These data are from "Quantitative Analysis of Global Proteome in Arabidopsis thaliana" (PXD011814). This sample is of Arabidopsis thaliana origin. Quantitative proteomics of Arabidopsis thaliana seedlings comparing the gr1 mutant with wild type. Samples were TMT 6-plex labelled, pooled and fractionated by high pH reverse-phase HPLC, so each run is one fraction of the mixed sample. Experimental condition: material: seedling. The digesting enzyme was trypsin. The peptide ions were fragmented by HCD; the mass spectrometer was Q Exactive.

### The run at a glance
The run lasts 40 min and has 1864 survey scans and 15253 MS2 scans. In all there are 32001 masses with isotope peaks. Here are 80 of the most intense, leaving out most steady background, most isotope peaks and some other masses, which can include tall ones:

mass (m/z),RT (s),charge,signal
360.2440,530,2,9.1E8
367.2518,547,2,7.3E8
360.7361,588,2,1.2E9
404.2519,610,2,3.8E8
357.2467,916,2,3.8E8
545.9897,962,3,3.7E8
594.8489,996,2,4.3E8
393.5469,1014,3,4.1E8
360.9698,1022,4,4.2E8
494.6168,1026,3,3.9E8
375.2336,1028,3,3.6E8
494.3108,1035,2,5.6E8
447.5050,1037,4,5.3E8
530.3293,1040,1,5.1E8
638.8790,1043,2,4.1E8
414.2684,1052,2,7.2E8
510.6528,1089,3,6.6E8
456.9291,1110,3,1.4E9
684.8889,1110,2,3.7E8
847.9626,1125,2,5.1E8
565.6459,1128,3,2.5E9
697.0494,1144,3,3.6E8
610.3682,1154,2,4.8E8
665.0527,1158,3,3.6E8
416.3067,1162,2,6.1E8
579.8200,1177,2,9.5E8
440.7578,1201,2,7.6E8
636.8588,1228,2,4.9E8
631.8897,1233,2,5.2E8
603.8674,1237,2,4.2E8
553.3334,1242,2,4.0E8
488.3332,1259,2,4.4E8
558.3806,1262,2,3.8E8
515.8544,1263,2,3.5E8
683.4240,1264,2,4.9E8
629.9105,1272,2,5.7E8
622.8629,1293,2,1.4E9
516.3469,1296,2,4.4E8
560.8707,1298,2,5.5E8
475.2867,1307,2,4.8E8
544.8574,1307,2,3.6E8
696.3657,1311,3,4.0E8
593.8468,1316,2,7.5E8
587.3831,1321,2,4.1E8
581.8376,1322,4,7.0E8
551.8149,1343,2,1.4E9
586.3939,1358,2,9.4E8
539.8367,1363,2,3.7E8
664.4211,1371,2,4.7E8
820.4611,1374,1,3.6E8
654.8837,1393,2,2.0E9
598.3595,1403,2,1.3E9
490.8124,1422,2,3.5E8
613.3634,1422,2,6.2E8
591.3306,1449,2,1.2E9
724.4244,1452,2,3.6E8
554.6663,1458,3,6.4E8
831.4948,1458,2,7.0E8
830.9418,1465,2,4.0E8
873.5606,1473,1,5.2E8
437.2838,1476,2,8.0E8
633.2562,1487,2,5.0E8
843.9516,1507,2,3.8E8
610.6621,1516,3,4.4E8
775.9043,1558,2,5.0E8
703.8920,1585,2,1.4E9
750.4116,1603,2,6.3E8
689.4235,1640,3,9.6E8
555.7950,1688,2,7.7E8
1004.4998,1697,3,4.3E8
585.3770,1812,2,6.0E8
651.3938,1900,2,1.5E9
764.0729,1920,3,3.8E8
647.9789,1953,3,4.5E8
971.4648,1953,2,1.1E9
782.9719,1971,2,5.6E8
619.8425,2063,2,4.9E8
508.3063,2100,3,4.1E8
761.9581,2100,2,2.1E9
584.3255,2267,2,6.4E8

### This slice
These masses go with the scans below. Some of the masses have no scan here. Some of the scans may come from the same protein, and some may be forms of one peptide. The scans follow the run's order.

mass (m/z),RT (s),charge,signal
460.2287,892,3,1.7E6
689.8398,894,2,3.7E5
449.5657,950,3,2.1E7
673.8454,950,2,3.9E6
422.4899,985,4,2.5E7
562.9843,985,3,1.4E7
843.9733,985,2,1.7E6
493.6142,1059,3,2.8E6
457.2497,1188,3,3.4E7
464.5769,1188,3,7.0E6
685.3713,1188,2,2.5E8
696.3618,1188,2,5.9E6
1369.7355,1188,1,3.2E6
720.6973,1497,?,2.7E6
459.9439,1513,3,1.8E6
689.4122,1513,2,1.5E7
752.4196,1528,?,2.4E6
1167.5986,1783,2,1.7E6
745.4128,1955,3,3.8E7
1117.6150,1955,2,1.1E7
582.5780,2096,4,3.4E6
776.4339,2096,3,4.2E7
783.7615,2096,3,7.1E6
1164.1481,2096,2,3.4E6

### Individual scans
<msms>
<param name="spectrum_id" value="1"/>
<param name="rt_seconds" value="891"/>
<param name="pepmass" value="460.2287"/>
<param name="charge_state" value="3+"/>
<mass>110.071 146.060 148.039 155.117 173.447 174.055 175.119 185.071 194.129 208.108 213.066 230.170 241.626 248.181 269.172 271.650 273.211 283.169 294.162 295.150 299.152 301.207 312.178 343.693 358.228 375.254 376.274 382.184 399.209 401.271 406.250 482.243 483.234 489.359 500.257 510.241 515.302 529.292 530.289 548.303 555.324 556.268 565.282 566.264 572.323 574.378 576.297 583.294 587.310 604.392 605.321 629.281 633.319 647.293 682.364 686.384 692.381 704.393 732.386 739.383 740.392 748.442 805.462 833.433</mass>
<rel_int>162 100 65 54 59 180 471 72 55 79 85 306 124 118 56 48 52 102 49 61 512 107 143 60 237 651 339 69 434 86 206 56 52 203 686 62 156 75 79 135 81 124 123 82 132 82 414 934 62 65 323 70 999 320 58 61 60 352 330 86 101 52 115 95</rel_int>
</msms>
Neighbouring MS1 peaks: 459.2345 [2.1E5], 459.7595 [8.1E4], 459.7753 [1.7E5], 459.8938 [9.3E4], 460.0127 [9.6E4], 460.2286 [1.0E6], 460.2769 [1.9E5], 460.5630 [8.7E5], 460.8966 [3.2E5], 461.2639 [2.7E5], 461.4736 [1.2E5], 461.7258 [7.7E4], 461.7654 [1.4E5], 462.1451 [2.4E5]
Candidate: [TMT6plex]-AGW[Dioxidation]GVM[Oxidation]TSHR (highly likely, 90%)
Ion assignments: immonium H = 110.071, y1 = 175.119, tag ion = 230.170, y4-H2O^2+ = 241.626, a1 = 273.211, y2-NH3 = 295.150, b1 = 301.207, y2 = 312.178, b2 = 358.228, y3-NH3 = 382.184, y3 = 399.209, y4-H2O = 482.243, y4-NH3 = 483.234, y4 = 500.257, a3 = 548.303, b3 = 576.297, y5-CH4SO = 583.294, a4 = 605.321, y5-H2O = 629.281, b4 = 633.319, y5 = 647.293, y6-CH4SO = 682.364, a5 = 704.393, b5 = 732.386, y7-CH4SO = 739.383

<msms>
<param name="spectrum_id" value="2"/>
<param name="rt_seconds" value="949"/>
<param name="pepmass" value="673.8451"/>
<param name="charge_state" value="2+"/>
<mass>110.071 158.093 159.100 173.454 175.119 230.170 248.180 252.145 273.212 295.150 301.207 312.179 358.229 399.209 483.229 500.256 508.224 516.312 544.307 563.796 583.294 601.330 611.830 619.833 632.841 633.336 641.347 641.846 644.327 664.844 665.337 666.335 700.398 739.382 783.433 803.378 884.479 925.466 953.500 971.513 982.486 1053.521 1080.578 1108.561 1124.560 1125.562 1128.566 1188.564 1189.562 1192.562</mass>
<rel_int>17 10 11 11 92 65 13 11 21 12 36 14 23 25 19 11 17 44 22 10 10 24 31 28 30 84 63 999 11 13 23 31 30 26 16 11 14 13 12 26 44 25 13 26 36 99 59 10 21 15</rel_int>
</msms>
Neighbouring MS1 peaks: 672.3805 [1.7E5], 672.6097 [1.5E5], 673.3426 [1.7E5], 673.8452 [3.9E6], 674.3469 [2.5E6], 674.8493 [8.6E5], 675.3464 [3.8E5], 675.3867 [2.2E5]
Relative to scan 1, the neutral mass is about 31.99 Da lighter. Recurring here: that scan's b1, b2, y1, y2, y3 and y4. Shifted by that mass: scan 1's b3 to 544.307, b4 to 601.330, b5 to 700.398.
Candidate: [TMT6plex]-AGWGVM[Oxidation]TSHR (almost certain, 99%)
Ion assignments: immonium H = 110.071, y1-NH3 = 158.093, y1 = 175.119, tag ion = 230.170, a1 = 273.212, y2-NH3 = 295.150, b1 = 301.207, y2 = 312.179, b2 = 358.229, y3 = 399.209, y4-NH3 = 483.229, y4 = 500.256, a3 = 516.312, b3 = 544.307, y5-CH4SO = 583.294, b4 = 601.330, precursor-CH4SO^2+ = 641.846, precursor-H2O^2+ = 664.844, precursor-NH3^2+ = 665.337, b5 = 700.398, y7-CH4SO = 739.382, b6-CH4SO = 783.433, y7 = 803.378, b7-CH4SO = 884.479, y8-CH4SO = 925.466, b8-CH4SO = 971.513, y9-CH4SO = 982.486

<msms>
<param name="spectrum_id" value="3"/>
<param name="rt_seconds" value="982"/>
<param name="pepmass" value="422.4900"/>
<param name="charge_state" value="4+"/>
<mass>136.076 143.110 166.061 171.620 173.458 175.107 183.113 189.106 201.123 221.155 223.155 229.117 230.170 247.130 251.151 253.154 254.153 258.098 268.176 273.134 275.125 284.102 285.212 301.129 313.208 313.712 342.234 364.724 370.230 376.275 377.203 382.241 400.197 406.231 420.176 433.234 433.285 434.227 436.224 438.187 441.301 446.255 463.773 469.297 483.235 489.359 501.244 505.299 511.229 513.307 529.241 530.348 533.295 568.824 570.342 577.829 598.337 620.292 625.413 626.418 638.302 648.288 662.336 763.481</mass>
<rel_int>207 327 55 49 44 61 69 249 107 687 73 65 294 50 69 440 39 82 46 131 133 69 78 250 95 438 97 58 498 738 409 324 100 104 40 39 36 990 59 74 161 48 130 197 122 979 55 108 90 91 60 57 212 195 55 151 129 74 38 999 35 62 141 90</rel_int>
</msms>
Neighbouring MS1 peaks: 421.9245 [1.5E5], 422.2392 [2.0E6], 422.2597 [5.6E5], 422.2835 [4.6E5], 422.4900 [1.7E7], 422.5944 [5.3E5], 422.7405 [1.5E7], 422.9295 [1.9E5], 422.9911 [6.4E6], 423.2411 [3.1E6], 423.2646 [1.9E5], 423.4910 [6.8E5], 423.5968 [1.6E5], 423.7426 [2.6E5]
Candidate: [TMT6plex]-M[Oxidation]GVEVYHHLK[TMT6plex] (almost certain, 99%)
Ion assignments: immonium Y = 136.076, internal VE-CO = 201.123, internal HL-CO = 223.155, internal VE = 229.117, tag ion = 230.170, internal HH-CO = 247.130, internal HL = 251.151, internal YH-CO = 273.134, internal HH = 275.125, internal YH = 301.129, y3^2+ = 313.712, b2-CH4SO = 370.230, y1 = 376.275, b1 = 377.203, y4^2+ = 382.241, b8^3+ = 400.197, a2 = 406.231, b2 = 434.227, internal YHH = 438.187, y5^2+ = 463.773, b3-CH4SO = 469.297, y2 = 489.359, a3 = 505.299, y6^2+ = 513.307, internal EVYH = 529.241, b3 = 533.295, y7-H2O^2+ = 568.824, y7^2+ = 577.829, b4-CH4SO = 598.337, y3 = 626.418, b4 = 662.336, y4 = 763.481

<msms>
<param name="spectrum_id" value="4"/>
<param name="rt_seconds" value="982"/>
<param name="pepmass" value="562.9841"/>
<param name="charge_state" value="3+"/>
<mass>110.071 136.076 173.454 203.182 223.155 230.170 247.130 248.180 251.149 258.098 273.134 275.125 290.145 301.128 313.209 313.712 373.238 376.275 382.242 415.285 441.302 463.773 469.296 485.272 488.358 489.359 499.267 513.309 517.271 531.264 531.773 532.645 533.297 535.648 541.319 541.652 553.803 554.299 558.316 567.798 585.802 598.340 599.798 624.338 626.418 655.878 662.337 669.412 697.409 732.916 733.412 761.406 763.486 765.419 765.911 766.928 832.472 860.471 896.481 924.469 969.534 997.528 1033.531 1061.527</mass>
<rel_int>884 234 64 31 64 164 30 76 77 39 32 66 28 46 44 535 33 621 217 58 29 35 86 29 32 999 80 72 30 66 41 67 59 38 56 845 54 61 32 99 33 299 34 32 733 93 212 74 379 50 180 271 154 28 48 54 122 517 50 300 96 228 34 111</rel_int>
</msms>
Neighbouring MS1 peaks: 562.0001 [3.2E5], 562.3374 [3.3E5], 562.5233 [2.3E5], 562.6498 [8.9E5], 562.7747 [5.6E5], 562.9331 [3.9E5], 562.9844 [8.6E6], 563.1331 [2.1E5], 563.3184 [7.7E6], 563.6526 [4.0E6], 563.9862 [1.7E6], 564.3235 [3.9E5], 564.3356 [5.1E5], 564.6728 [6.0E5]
The same neutral mass as scan 3, in a different charge state and at about the same time. Recurring here: that scan's b4, y1, y2, y3, y3^2+, y4^2+, y5^2+ and y6^2+.
Candidate: [TMT6plex]-M[Oxidation]GVEVYHHLK[TMT6plex] (almost certain, 99%)
Ion assignments: immonium H = 110.071, immonium Y = 136.076, internal HL-CO = 223.155, tag ion = 230.170, internal HH-CO = 247.130, internal HL = 251.149, internal YH-CO = 273.134, internal HH = 275.125, internal YH = 301.128, y3^2+ = 313.712, y1 = 376.275, y4^2+ = 382.242, y5^2+ = 463.773, b3-CH4SO = 469.296, y2 = 489.359, y6^2+ = 513.309, b7^2+ = 531.264, b3 = 533.297, precursor-CH4SO^3+ = 541.652, b4-CH4SO = 598.340, b8^2+ = 599.798, y3 = 626.418, y9^2+ = 655.878, b4 = 662.337, b5-CH4SO = 697.409, a5 = 733.412, b5 = 761.406, b6-CH4SO = 860.471, b6 = 924.469, b7-CH4SO = 997.528, a7 = 1033.531, b7 = 1061.527

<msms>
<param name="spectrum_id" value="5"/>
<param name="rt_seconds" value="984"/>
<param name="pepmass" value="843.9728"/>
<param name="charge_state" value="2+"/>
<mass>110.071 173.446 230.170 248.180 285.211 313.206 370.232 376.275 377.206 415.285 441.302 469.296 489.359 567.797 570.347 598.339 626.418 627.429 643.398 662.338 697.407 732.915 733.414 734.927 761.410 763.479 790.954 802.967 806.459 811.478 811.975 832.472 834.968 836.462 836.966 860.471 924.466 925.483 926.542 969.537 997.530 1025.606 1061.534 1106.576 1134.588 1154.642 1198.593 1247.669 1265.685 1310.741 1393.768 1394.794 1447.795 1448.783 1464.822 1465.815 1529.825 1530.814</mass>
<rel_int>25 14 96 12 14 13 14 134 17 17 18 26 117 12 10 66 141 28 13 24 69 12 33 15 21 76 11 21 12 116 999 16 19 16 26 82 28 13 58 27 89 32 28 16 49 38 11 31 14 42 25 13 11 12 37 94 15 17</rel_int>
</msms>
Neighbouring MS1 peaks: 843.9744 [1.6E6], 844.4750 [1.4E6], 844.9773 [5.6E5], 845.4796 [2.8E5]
Same neutral mass as scan 3, at another charge and at about the same time. Shared peaks include that scan's b1, b4, y1, y2, y3 and y4.
Candidate: [TMT6plex]-M[Oxidation]GVEVYHHLK[TMT6plex] (almost certain, 99%)
Ion assignments: immonium H = 110.071, tag ion = 230.170, b2-CH4SO = 370.232, y1 = 376.275, b1 = 377.206, b3-CH4SO = 469.296, y2 = 489.359, b4-CH4SO = 598.339, y3 = 626.418, b4 = 662.338, b5-CH4SO = 697.407, a5 = 733.414, b5 = 761.410, y4 = 763.479, precursor-CH4SO^2+ = 811.975, precursor-H2O^2+ = 834.968, b6-CH4SO = 860.471, b6 = 924.466, y5 = 926.542, b7-CH4SO = 997.530, y6 = 1025.606, b7 = 1061.534, b8-CH4SO = 1134.588, y7 = 1154.642, b8 = 1198.593, b9-CH4SO = 1247.669, y9 = 1310.741

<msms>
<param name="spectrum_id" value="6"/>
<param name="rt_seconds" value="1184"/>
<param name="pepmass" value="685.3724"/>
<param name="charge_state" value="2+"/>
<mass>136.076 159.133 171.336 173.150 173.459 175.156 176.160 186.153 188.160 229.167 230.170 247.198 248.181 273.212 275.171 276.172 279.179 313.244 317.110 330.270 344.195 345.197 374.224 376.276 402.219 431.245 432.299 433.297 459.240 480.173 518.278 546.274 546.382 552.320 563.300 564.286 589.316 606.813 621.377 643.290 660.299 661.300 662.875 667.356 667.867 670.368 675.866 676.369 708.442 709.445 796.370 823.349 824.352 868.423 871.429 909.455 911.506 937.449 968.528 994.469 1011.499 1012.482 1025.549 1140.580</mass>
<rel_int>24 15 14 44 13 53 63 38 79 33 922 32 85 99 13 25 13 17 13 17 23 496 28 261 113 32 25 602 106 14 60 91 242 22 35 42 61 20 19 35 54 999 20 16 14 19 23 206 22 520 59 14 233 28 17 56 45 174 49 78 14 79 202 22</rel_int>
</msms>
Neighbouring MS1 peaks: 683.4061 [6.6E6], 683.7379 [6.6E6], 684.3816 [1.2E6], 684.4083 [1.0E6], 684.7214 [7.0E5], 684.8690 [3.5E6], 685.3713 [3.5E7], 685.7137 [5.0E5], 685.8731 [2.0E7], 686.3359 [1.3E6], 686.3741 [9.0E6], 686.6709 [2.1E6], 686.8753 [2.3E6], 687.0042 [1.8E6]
Candidate: [TMT6plex]-DGGSDYLGK[TMT6plex] (almost certain, 99%)
Ion assignments: immonium Y = 136.076, tag ion = 230.170, internal GGSD = 317.110, b1 = 345.197, a2 = 374.224, y1 = 376.276, b2 = 402.219, a3 = 431.245, y2 = 433.297, b3 = 459.240, a4 = 518.278, b4 = 546.274, y3 = 546.382, b5-H2O = 643.290, b5 = 661.300, precursor-H2O^2+ = 676.369, y4 = 709.445, a7 = 909.455, y6 = 911.506, b7 = 937.449, y7 = 968.528, b8 = 994.469, y8 = 1025.549

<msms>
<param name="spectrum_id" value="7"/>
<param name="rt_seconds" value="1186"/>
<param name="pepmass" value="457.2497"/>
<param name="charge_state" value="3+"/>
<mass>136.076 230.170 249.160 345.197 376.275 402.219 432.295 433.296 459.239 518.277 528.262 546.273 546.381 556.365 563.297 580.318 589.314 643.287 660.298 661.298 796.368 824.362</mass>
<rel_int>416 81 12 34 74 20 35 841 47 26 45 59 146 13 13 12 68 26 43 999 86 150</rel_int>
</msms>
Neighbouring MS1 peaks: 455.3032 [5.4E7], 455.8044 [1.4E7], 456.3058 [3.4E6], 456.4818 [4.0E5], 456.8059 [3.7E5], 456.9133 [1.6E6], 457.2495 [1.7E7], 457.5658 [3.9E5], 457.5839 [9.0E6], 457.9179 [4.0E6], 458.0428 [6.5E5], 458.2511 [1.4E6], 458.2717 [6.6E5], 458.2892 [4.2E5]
The same neutral mass as scan 6, at another charge and at about the same time. Recurring here: scan 6's b1, b2, b3, b4, b5, y1, y2 and y3.
Candidate: [TMT6plex]-DGGSDYLGK[TMT6plex] (almost certain, 99%)
Ion assignments: immonium Y = 136.076, tag ion = 230.170, b1 = 345.197, y1 = 376.275, b2 = 402.219, y2 = 433.296, b3 = 459.239, a4 = 518.277, b4-H2O = 528.262, b4 = 546.273, y3 = 546.381, b5-H2O = 643.287, b5 = 661.298, a6 = 796.368, b6 = 824.362

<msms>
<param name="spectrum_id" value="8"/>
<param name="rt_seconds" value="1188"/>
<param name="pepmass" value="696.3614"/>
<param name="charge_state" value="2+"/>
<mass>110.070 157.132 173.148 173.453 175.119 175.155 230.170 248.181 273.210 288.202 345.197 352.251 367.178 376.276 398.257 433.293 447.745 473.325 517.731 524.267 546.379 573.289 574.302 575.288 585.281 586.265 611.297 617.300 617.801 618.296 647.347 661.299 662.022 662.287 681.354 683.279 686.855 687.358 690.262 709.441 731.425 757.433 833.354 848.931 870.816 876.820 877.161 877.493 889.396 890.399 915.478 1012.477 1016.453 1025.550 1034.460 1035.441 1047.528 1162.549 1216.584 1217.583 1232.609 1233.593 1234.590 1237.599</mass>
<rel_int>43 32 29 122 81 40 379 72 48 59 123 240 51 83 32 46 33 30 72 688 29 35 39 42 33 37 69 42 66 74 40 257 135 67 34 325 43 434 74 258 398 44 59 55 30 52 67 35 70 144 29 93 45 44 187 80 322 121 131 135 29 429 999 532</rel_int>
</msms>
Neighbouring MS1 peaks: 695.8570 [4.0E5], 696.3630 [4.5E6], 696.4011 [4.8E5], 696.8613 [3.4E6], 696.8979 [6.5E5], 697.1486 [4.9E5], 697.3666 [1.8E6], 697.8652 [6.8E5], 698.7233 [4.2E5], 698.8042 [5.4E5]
Against scan 6, this peptide measures about 21.98 Da heavier. Recurring here: scan 6's b1, y1, y2, y3 and y4. Moved by the same mass: scan 6's b5 to 683.279, b8 to 1016.453, y8 to 1047.528.
Candidate: [TMT6plex]-DGGSDYLGK[TMT6plex] with a sodium ion in place of a proton (+21.982 Da) (unlocalised) (highly likely, 90%)
Ion assignments: tag ion = 230.170, b1 = 345.197, y1 = 376.276, y2 = 433.293, y8^2+ = 524.267, y3 = 546.379, b5 = 683.279, precursor-H2O^2+ = 687.358, y4 = 709.441, y6-H2O = 915.478, b8 = 1016.453, y8 = 1047.528

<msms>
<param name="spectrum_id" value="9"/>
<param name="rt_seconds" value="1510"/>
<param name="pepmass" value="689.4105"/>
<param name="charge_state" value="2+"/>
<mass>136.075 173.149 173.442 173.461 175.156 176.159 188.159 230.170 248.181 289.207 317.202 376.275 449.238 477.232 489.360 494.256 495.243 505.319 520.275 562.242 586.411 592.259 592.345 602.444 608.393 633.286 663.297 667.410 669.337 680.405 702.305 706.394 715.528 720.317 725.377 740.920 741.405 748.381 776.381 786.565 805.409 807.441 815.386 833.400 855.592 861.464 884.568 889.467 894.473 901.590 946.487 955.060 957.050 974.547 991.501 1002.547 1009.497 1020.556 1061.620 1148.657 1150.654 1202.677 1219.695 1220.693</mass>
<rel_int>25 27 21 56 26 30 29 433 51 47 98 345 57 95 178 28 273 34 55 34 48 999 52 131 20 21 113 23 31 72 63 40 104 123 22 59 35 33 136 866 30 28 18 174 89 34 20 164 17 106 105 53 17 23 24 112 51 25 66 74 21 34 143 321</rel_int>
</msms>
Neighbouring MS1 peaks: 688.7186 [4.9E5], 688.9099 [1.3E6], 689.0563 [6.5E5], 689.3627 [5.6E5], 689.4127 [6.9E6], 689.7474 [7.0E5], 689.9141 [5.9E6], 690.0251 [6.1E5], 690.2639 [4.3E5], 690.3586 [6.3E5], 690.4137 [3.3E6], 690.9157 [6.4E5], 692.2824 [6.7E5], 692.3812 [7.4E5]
Candidate: [TMT6plex]-SC[Carbamidomethyl]N[Deamidated]ALLLK[TMT6plex] (almost certain, 99%)
Ion assignments: tag ion = 230.170, a1 = 289.207, b1 = 317.202, y1 = 376.275, a2 = 449.238, b2 = 477.232, y2 = 489.360, b3 = 592.259, y3 = 602.444, b4 = 663.297, precursor-H2O^2+ = 680.405, y4 = 715.528, a5 = 748.381, b5 = 776.381, y5 = 786.565, a6 = 861.464, y6-NH3 = 884.568, b6 = 889.467, y6 = 901.590, a7 = 974.547, b7 = 1002.547, y7 = 1061.620

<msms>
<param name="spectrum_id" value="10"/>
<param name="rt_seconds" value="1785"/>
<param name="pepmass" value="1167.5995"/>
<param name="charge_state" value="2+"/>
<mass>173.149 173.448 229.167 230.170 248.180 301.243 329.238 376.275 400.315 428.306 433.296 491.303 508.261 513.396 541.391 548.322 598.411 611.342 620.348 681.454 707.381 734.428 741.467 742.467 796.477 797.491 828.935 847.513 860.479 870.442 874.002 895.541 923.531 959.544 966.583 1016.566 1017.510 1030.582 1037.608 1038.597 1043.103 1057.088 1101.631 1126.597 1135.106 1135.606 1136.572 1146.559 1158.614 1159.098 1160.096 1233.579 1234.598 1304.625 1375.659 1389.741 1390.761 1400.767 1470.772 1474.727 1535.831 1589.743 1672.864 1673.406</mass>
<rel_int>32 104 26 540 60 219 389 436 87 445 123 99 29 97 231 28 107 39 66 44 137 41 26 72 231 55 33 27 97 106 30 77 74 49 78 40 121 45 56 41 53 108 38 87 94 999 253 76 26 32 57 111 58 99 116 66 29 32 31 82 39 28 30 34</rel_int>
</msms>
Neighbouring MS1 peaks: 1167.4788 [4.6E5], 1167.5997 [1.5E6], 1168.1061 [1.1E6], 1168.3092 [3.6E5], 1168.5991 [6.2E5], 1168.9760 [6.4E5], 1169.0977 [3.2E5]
Candidate: [TMT6plex]-VVIGM[Oxidation]DVAASEFYSEDK[TMT6plex] (almost certain, 99%)
Ion assignments: tag ion = 230.170, a1 = 301.243, b1 = 329.238, y1 = 376.275, a2 = 400.315, b2 = 428.306, y2 = 491.303, a3 = 513.396, b3 = 541.391, b4 = 598.411, y3 = 620.348, b5-CH4SO = 681.454, y4 = 707.381, b6-CH4SO = 796.477, b6 = 860.479, y5 = 870.442, b7-CH4SO = 895.541, b7 = 959.544, b8-CH4SO = 966.583, y6 = 1017.510, b8 = 1030.582, b9 = 1101.631, precursor-CH4SO^2+ = 1135.606, y7 = 1146.559, precursor-H2O^2+ = 1158.614, precursor-NH3^2+ = 1159.098, y8 = 1233.579, y9 = 1304.625, y10 = 1375.659, b12-CH4SO = 1400.767, y11 = 1474.727, y12 = 1589.743

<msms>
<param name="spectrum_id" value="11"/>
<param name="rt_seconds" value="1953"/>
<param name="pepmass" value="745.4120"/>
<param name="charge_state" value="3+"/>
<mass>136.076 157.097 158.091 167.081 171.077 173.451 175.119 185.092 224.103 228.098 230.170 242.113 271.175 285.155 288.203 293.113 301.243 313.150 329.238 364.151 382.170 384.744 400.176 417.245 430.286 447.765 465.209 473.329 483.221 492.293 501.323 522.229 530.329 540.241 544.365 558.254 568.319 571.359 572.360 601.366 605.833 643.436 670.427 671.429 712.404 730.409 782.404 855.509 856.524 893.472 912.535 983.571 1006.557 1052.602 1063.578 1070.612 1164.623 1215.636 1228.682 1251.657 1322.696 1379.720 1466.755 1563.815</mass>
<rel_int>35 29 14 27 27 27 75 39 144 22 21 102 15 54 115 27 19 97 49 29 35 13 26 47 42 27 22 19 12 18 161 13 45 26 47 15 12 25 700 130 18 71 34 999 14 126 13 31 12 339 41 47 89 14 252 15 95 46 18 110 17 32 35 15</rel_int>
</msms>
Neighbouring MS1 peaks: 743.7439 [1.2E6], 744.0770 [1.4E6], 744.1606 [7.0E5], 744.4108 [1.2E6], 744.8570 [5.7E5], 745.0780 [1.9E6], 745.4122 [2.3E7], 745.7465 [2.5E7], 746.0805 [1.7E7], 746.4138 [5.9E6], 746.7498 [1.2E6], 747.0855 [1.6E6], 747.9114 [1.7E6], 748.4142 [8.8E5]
Candidate: [TMT6plex]-VTAAVPSGASTGIYEALELR (almost certain, 99%)
Ion assignments: immonium Y = 136.076, internal PS-CO = 157.097, y1-NH3 = 158.091, internal PS-H2O = 167.081, y1 = 175.119, internal PS = 185.092, internal PSG-H2O = 224.103, tag ion = 230.170, internal PSG = 242.113, y2-NH3 = 271.175, y2 = 288.203, internal YE = 293.113, a1 = 301.243, internal PSGA = 313.150, b1 = 329.238, internal YEA = 364.151, y3 = 417.245, b2 = 430.286, a3 = 473.329, b3 = 501.323, y4 = 530.329, a4 = 544.365, b4 = 572.360, y5 = 601.366, a5 = 643.436, b5 = 671.429, y6-H2O = 712.404, y6 = 730.409, y15^2+ = 782.404, b7 = 855.509, y7 = 893.472, b8 = 912.535, b9 = 983.571, y8 = 1006.557, b10-H2O = 1052.602, y9 = 1063.578, b10 = 1070.612, y10 = 1164.623, b12 = 1228.682, y11 = 1251.657, y12 = 1322.696, y13 = 1379.720, y14 = 1466.755

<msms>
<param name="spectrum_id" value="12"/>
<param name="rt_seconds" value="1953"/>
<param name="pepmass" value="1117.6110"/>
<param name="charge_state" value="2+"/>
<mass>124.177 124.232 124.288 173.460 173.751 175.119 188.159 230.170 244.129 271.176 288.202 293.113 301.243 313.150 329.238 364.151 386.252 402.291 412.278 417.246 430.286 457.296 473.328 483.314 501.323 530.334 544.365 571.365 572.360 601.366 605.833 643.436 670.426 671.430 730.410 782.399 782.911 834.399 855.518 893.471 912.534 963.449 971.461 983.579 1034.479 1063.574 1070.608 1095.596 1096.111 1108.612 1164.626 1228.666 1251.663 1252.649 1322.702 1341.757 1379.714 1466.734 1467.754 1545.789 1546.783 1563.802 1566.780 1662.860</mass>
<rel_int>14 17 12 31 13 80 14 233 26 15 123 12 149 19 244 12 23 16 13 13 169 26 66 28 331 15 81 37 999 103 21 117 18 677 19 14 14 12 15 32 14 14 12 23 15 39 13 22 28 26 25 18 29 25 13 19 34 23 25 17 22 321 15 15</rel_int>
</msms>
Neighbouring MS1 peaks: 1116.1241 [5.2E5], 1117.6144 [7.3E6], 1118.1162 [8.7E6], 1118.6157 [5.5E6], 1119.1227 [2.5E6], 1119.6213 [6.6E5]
The same neutral mass as scan 11, in a different charge state and at about the same time. The peaks in common include scan 11's y7, y9, y10, y11, y12, y13, y14 and y15^2+.
Candidate: [TMT6plex]-VTAAVPSGASTGIYEALELR (almost certain, 99%)
Ion assignments: y1 = 175.119, tag ion = 230.170, internal TAA = 244.129, y2-NH3 = 271.176, y2 = 288.202, internal YE = 293.113, a1 = 301.243, internal PSGA = 313.150, b1 = 329.238, internal YEA = 364.151, a2 = 402.291, b2-H2O = 412.278, y3 = 417.246, b2 = 430.286, a3 = 473.328, b3-H2O = 483.314, b3 = 501.323, y4 = 530.334, a4 = 544.365, b4 = 572.360, y5 = 601.366, a5 = 643.436, b5 = 671.430, y6 = 730.410, y15^2+ = 782.399, b7 = 855.518, y7 = 893.471, b8 = 912.534, b9 = 983.579, y9 = 1063.574, b10 = 1070.608, precursor-H2O^2+ = 1108.612, y10 = 1164.626, b12 = 1228.666, y11 = 1251.663, y12 = 1322.702, b13 = 1341.757, y13 = 1379.714, y14 = 1466.734, y15-H2O = 1545.789, y15-NH3 = 1546.783, y15 = 1563.802, y16 = 1662.860

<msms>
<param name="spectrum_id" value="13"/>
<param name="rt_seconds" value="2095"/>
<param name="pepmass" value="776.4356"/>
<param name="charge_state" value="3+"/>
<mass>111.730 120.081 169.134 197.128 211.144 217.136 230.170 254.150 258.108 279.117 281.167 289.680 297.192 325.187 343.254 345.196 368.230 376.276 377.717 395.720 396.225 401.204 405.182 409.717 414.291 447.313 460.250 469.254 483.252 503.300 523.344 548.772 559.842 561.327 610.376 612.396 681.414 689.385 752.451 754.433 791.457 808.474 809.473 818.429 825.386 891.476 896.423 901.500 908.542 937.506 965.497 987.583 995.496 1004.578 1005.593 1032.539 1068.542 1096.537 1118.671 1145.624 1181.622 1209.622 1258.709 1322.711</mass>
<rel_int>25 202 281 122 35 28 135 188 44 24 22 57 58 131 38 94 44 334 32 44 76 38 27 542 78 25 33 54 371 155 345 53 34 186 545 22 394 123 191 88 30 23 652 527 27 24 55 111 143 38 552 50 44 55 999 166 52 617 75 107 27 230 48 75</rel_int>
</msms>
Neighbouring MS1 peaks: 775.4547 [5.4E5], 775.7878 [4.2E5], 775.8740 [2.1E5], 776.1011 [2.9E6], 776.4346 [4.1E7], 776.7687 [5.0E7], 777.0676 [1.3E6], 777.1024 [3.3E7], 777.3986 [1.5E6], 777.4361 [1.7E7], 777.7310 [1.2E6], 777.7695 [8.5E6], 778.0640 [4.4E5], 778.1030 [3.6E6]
Candidate: [TMT6plex]-LAM[Oxidation]QEFMILPVGAASFK[TMT6plex] (almost certain, 99%)
Ion assignments: immonium F = 120.081, internal PV-CO = 169.134, internal PV = 197.128, internal LP = 211.144, tag ion = 230.170, internal PVG = 254.150, internal QE = 258.108, internal FM = 279.117, internal PVGA = 325.187, b1 = 343.254, y1 = 376.276, internal PVGAA = 396.225, b2 = 414.291, y8^2+ = 503.300, y2 = 523.344, y9^2+ = 559.842, b3 = 561.327, y3 = 610.376, y4 = 681.414, b4 = 689.385, y5 = 752.451, b5-CH4SO = 754.433, y6-H2O = 791.457, y6 = 809.473, b5 = 818.429, b6-CH4SO = 901.500, y7 = 908.542, a6 = 937.506, b6 = 965.497, y8-H2O = 987.583, y8 = 1005.593, b7-CH4SO = 1032.539, a7 = 1068.542, b7 = 1096.537, y9 = 1118.671, b8-CH4SO = 1145.624, a8 = 1181.622, b8 = 1209.622, b9-CH4SO = 1258.709, b9 = 1322.711

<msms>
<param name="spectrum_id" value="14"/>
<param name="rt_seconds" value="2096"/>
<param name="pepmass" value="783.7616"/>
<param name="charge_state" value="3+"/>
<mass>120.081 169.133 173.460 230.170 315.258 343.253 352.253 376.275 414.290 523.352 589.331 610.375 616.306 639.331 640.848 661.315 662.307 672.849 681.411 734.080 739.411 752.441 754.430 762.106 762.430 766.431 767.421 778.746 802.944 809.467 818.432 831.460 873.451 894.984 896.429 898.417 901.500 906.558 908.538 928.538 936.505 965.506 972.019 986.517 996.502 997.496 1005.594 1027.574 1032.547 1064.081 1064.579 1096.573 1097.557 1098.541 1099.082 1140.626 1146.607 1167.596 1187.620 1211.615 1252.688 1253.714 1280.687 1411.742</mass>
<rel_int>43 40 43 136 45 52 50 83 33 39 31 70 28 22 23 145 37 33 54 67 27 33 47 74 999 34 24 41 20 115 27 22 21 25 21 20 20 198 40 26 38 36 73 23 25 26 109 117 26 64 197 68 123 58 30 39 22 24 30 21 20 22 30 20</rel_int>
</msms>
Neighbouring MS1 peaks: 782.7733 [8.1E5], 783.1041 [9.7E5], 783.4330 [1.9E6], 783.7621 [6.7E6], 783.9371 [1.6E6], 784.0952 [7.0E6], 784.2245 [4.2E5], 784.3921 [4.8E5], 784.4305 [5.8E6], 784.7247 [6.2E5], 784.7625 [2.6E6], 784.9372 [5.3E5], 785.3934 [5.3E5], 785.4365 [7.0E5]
Candidate: none found

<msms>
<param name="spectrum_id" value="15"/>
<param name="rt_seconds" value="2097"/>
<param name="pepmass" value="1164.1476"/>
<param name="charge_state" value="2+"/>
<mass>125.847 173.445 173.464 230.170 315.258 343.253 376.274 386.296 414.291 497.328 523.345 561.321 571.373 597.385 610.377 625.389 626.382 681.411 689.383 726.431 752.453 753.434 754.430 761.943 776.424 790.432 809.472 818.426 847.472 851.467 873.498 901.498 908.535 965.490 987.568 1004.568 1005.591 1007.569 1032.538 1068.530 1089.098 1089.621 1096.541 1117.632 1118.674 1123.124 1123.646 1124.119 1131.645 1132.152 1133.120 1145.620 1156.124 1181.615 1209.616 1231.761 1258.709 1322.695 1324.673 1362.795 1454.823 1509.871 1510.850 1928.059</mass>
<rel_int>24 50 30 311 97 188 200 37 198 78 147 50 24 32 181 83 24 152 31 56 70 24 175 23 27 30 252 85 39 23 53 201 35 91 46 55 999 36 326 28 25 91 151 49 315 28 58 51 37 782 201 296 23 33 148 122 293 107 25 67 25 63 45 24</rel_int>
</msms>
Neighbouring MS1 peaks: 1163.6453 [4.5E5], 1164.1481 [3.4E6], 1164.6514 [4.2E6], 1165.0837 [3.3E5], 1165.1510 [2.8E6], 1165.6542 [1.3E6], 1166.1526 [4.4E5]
Same neutral mass as scan 13, in a different charge state and at about the same time. Recurring here: scan 13's y2, y3, y4, y5, y6, y7, y8 and y9.
Candidate: [TMT6plex]-LAM[Oxidation]QEFMILPVGAASFK[TMT6plex] (almost certain, 99%)
Ion assignments: tag ion = 230.170, a1 = 315.258, b1 = 343.253, y1 = 376.274, a2 = 386.296, b2 = 414.291, b3-CH4SO = 497.328, y2 = 523.345, b3 = 561.321, y3 = 610.377, b4-CH4SO = 625.389, y4 = 681.411, b4 = 689.383, y5 = 752.453, b5-CH4SO = 754.430, a5 = 790.432, y6 = 809.472, b5 = 818.426, b6-CH4SO = 901.498, y7 = 908.535, b6 = 965.490, y8-H2O = 987.568, y8 = 1005.591, b7-CH4SO = 1032.538, b7 = 1096.541, y9 = 1118.674, precursor-CH4SO^2+ = 1132.152, b8-CH4SO = 1145.620, a8 = 1181.615, b8 = 1209.616, y10 = 1231.761, b9-CH4SO = 1258.709, b9 = 1322.695, y11 = 1362.795, b11-CH4SO = 1454.823, y12 = 1509.871

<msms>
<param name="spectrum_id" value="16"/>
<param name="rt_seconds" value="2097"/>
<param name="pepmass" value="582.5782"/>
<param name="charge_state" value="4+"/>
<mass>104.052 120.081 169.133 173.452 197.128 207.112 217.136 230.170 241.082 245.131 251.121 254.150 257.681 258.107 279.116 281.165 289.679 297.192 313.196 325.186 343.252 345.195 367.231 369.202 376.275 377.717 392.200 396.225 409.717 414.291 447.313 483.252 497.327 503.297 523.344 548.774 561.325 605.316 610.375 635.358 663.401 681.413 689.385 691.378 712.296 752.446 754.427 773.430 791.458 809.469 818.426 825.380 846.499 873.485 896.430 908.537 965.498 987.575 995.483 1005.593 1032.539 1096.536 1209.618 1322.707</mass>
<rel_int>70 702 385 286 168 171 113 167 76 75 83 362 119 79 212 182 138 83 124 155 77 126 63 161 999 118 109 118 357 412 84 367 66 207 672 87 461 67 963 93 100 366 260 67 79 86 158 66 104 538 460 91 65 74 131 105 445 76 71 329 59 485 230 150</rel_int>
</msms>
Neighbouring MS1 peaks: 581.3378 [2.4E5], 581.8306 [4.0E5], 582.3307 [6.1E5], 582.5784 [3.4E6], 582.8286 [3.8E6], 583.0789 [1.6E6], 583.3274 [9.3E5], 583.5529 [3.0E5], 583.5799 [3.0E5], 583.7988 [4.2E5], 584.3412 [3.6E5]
Same neutral mass as scan 13, at another charge and at about the same time. The peaks in common include that scan's y2, y3, y4, y5, y6, y7, y8 and y8^2+.
Candidate: [TMT6plex]-LAM[Oxidation]QEFMILPVGAASFK[TMT6plex] (almost certain, 99%)
Ion assignments: immonium M = 104.052, immonium F = 120.081, internal PV-CO = 169.133, internal PV = 197.128, internal MI-CO = 217.136, tag ion = 230.170, internal MI = 245.131, internal FM-CO = 251.121, internal PVG = 254.150, internal QE = 258.107, internal FM = 279.116, internal PVGA = 325.186, b1 = 343.252, internal LPVG = 367.231, y1 = 376.275, internal FMI = 392.200, internal PVGAA = 396.225, b2 = 414.291, internal PVGAAS = 483.252, b3-CH4SO = 497.327, y8^2+ = 503.297, y2 = 523.344, b3 = 561.325, y3 = 610.375, y4-H2O = 663.401, y4 = 681.413, b4 = 689.385, y5 = 752.446, b5-CH4SO = 754.427, y6-H2O = 791.458, y6 = 809.469, b5 = 818.426, y7 = 908.537, b6 = 965.498, y8-H2O = 987.575, y8 = 1005.593, b7-CH4SO = 1032.539, b7 = 1096.536, b8 = 1209.618, b9 = 1322.707

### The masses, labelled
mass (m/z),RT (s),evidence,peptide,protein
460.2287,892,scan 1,[TMT6plex]-AGW[Dioxidation]GVM[Oxidation]TSHR,ENO2
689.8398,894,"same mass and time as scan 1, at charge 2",[TMT6plex]-AGW[Dioxidation]GVM[Oxidation]TSHR,ENO2
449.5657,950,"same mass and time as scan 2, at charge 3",[TMT6plex]-AGWGVM[Oxidation]TSHR,ENO2
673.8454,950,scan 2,[TMT6plex]-AGWGVM[Oxidation]TSHR,ENO2
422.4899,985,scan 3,[TMT6plex]-M[Oxidation]GVEVYHHLK[TMT6plex],ENO2
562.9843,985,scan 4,[TMT6plex]-M[Oxidation]GVEVYHHLK[TMT6plex],ENO2
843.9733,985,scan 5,[TMT6plex]-M[Oxidation]GVEVYHHLK[TMT6plex],ENO2
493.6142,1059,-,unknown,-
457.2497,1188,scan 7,[TMT6plex]-DGGSDYLGK[TMT6plex],ENO2
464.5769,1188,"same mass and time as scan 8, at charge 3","[TMT6plex]-DGGSDYLGK[TMT6plex], carrying a sodium ion in place of a proton (+21.982 Da) at an undetermined site",ENO2
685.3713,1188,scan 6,[TMT6plex]-DGGSDYLGK[TMT6plex],ENO2
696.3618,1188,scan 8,[TMT6plex]-DGGSDYLGK[TMT6plex] with a sodium ion in place of a proton (+21.982 Da) (unlocalised),ENO2
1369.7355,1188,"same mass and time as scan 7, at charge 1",[TMT6plex]-DGGSDYLGK[TMT6plex],ENO2
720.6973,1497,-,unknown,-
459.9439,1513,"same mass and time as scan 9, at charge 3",[TMT6plex]-SC[Carbamidomethyl]N[Deamidated]ALLLK[TMT6plex],ENO2 (or a close relative)
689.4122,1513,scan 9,[TMT6plex]-SC[Carbamidomethyl]N[Deamidated]ALLLK[TMT6plex],ENO2 (or a close relative)
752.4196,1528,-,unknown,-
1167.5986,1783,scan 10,[TMT6plex]-VVIGM[Oxidation]DVAASEFYSEDK[TMT6plex],ENO2
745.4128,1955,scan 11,[TMT6plex]-VTAAVPSGASTGIYEALELR,ENO2
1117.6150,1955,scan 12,[TMT6plex]-VTAAVPSGASTGIYEALELR,ENO2
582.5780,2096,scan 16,[TMT6plex]-LAM[Oxidation]QEFMILPVGAASFK[TMT6plex],ENO2
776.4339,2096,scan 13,[TMT6plex]-LAM[Oxidation]QEFMILPVGAASFK[TMT6plex],ENO2
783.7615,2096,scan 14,unknown,-
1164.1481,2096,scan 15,[TMT6plex]-LAM[Oxidation]QEFMILPVGAASFK[TMT6plex],ENO2

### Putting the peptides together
- Scans 1, 2, 3, 4, 5, 6, 7, 8, 9, 10, 11, 12, 13, 15 and 16: 7 peptides of Bifunctional enolase 2/transcriptional activator (ENO2, P25696). These scans cover residues 33-61, 168-184, 189-198, 245-261, 345-352 and 372-381 of its 444 residues. 1 of the peptides could also come from a close relative.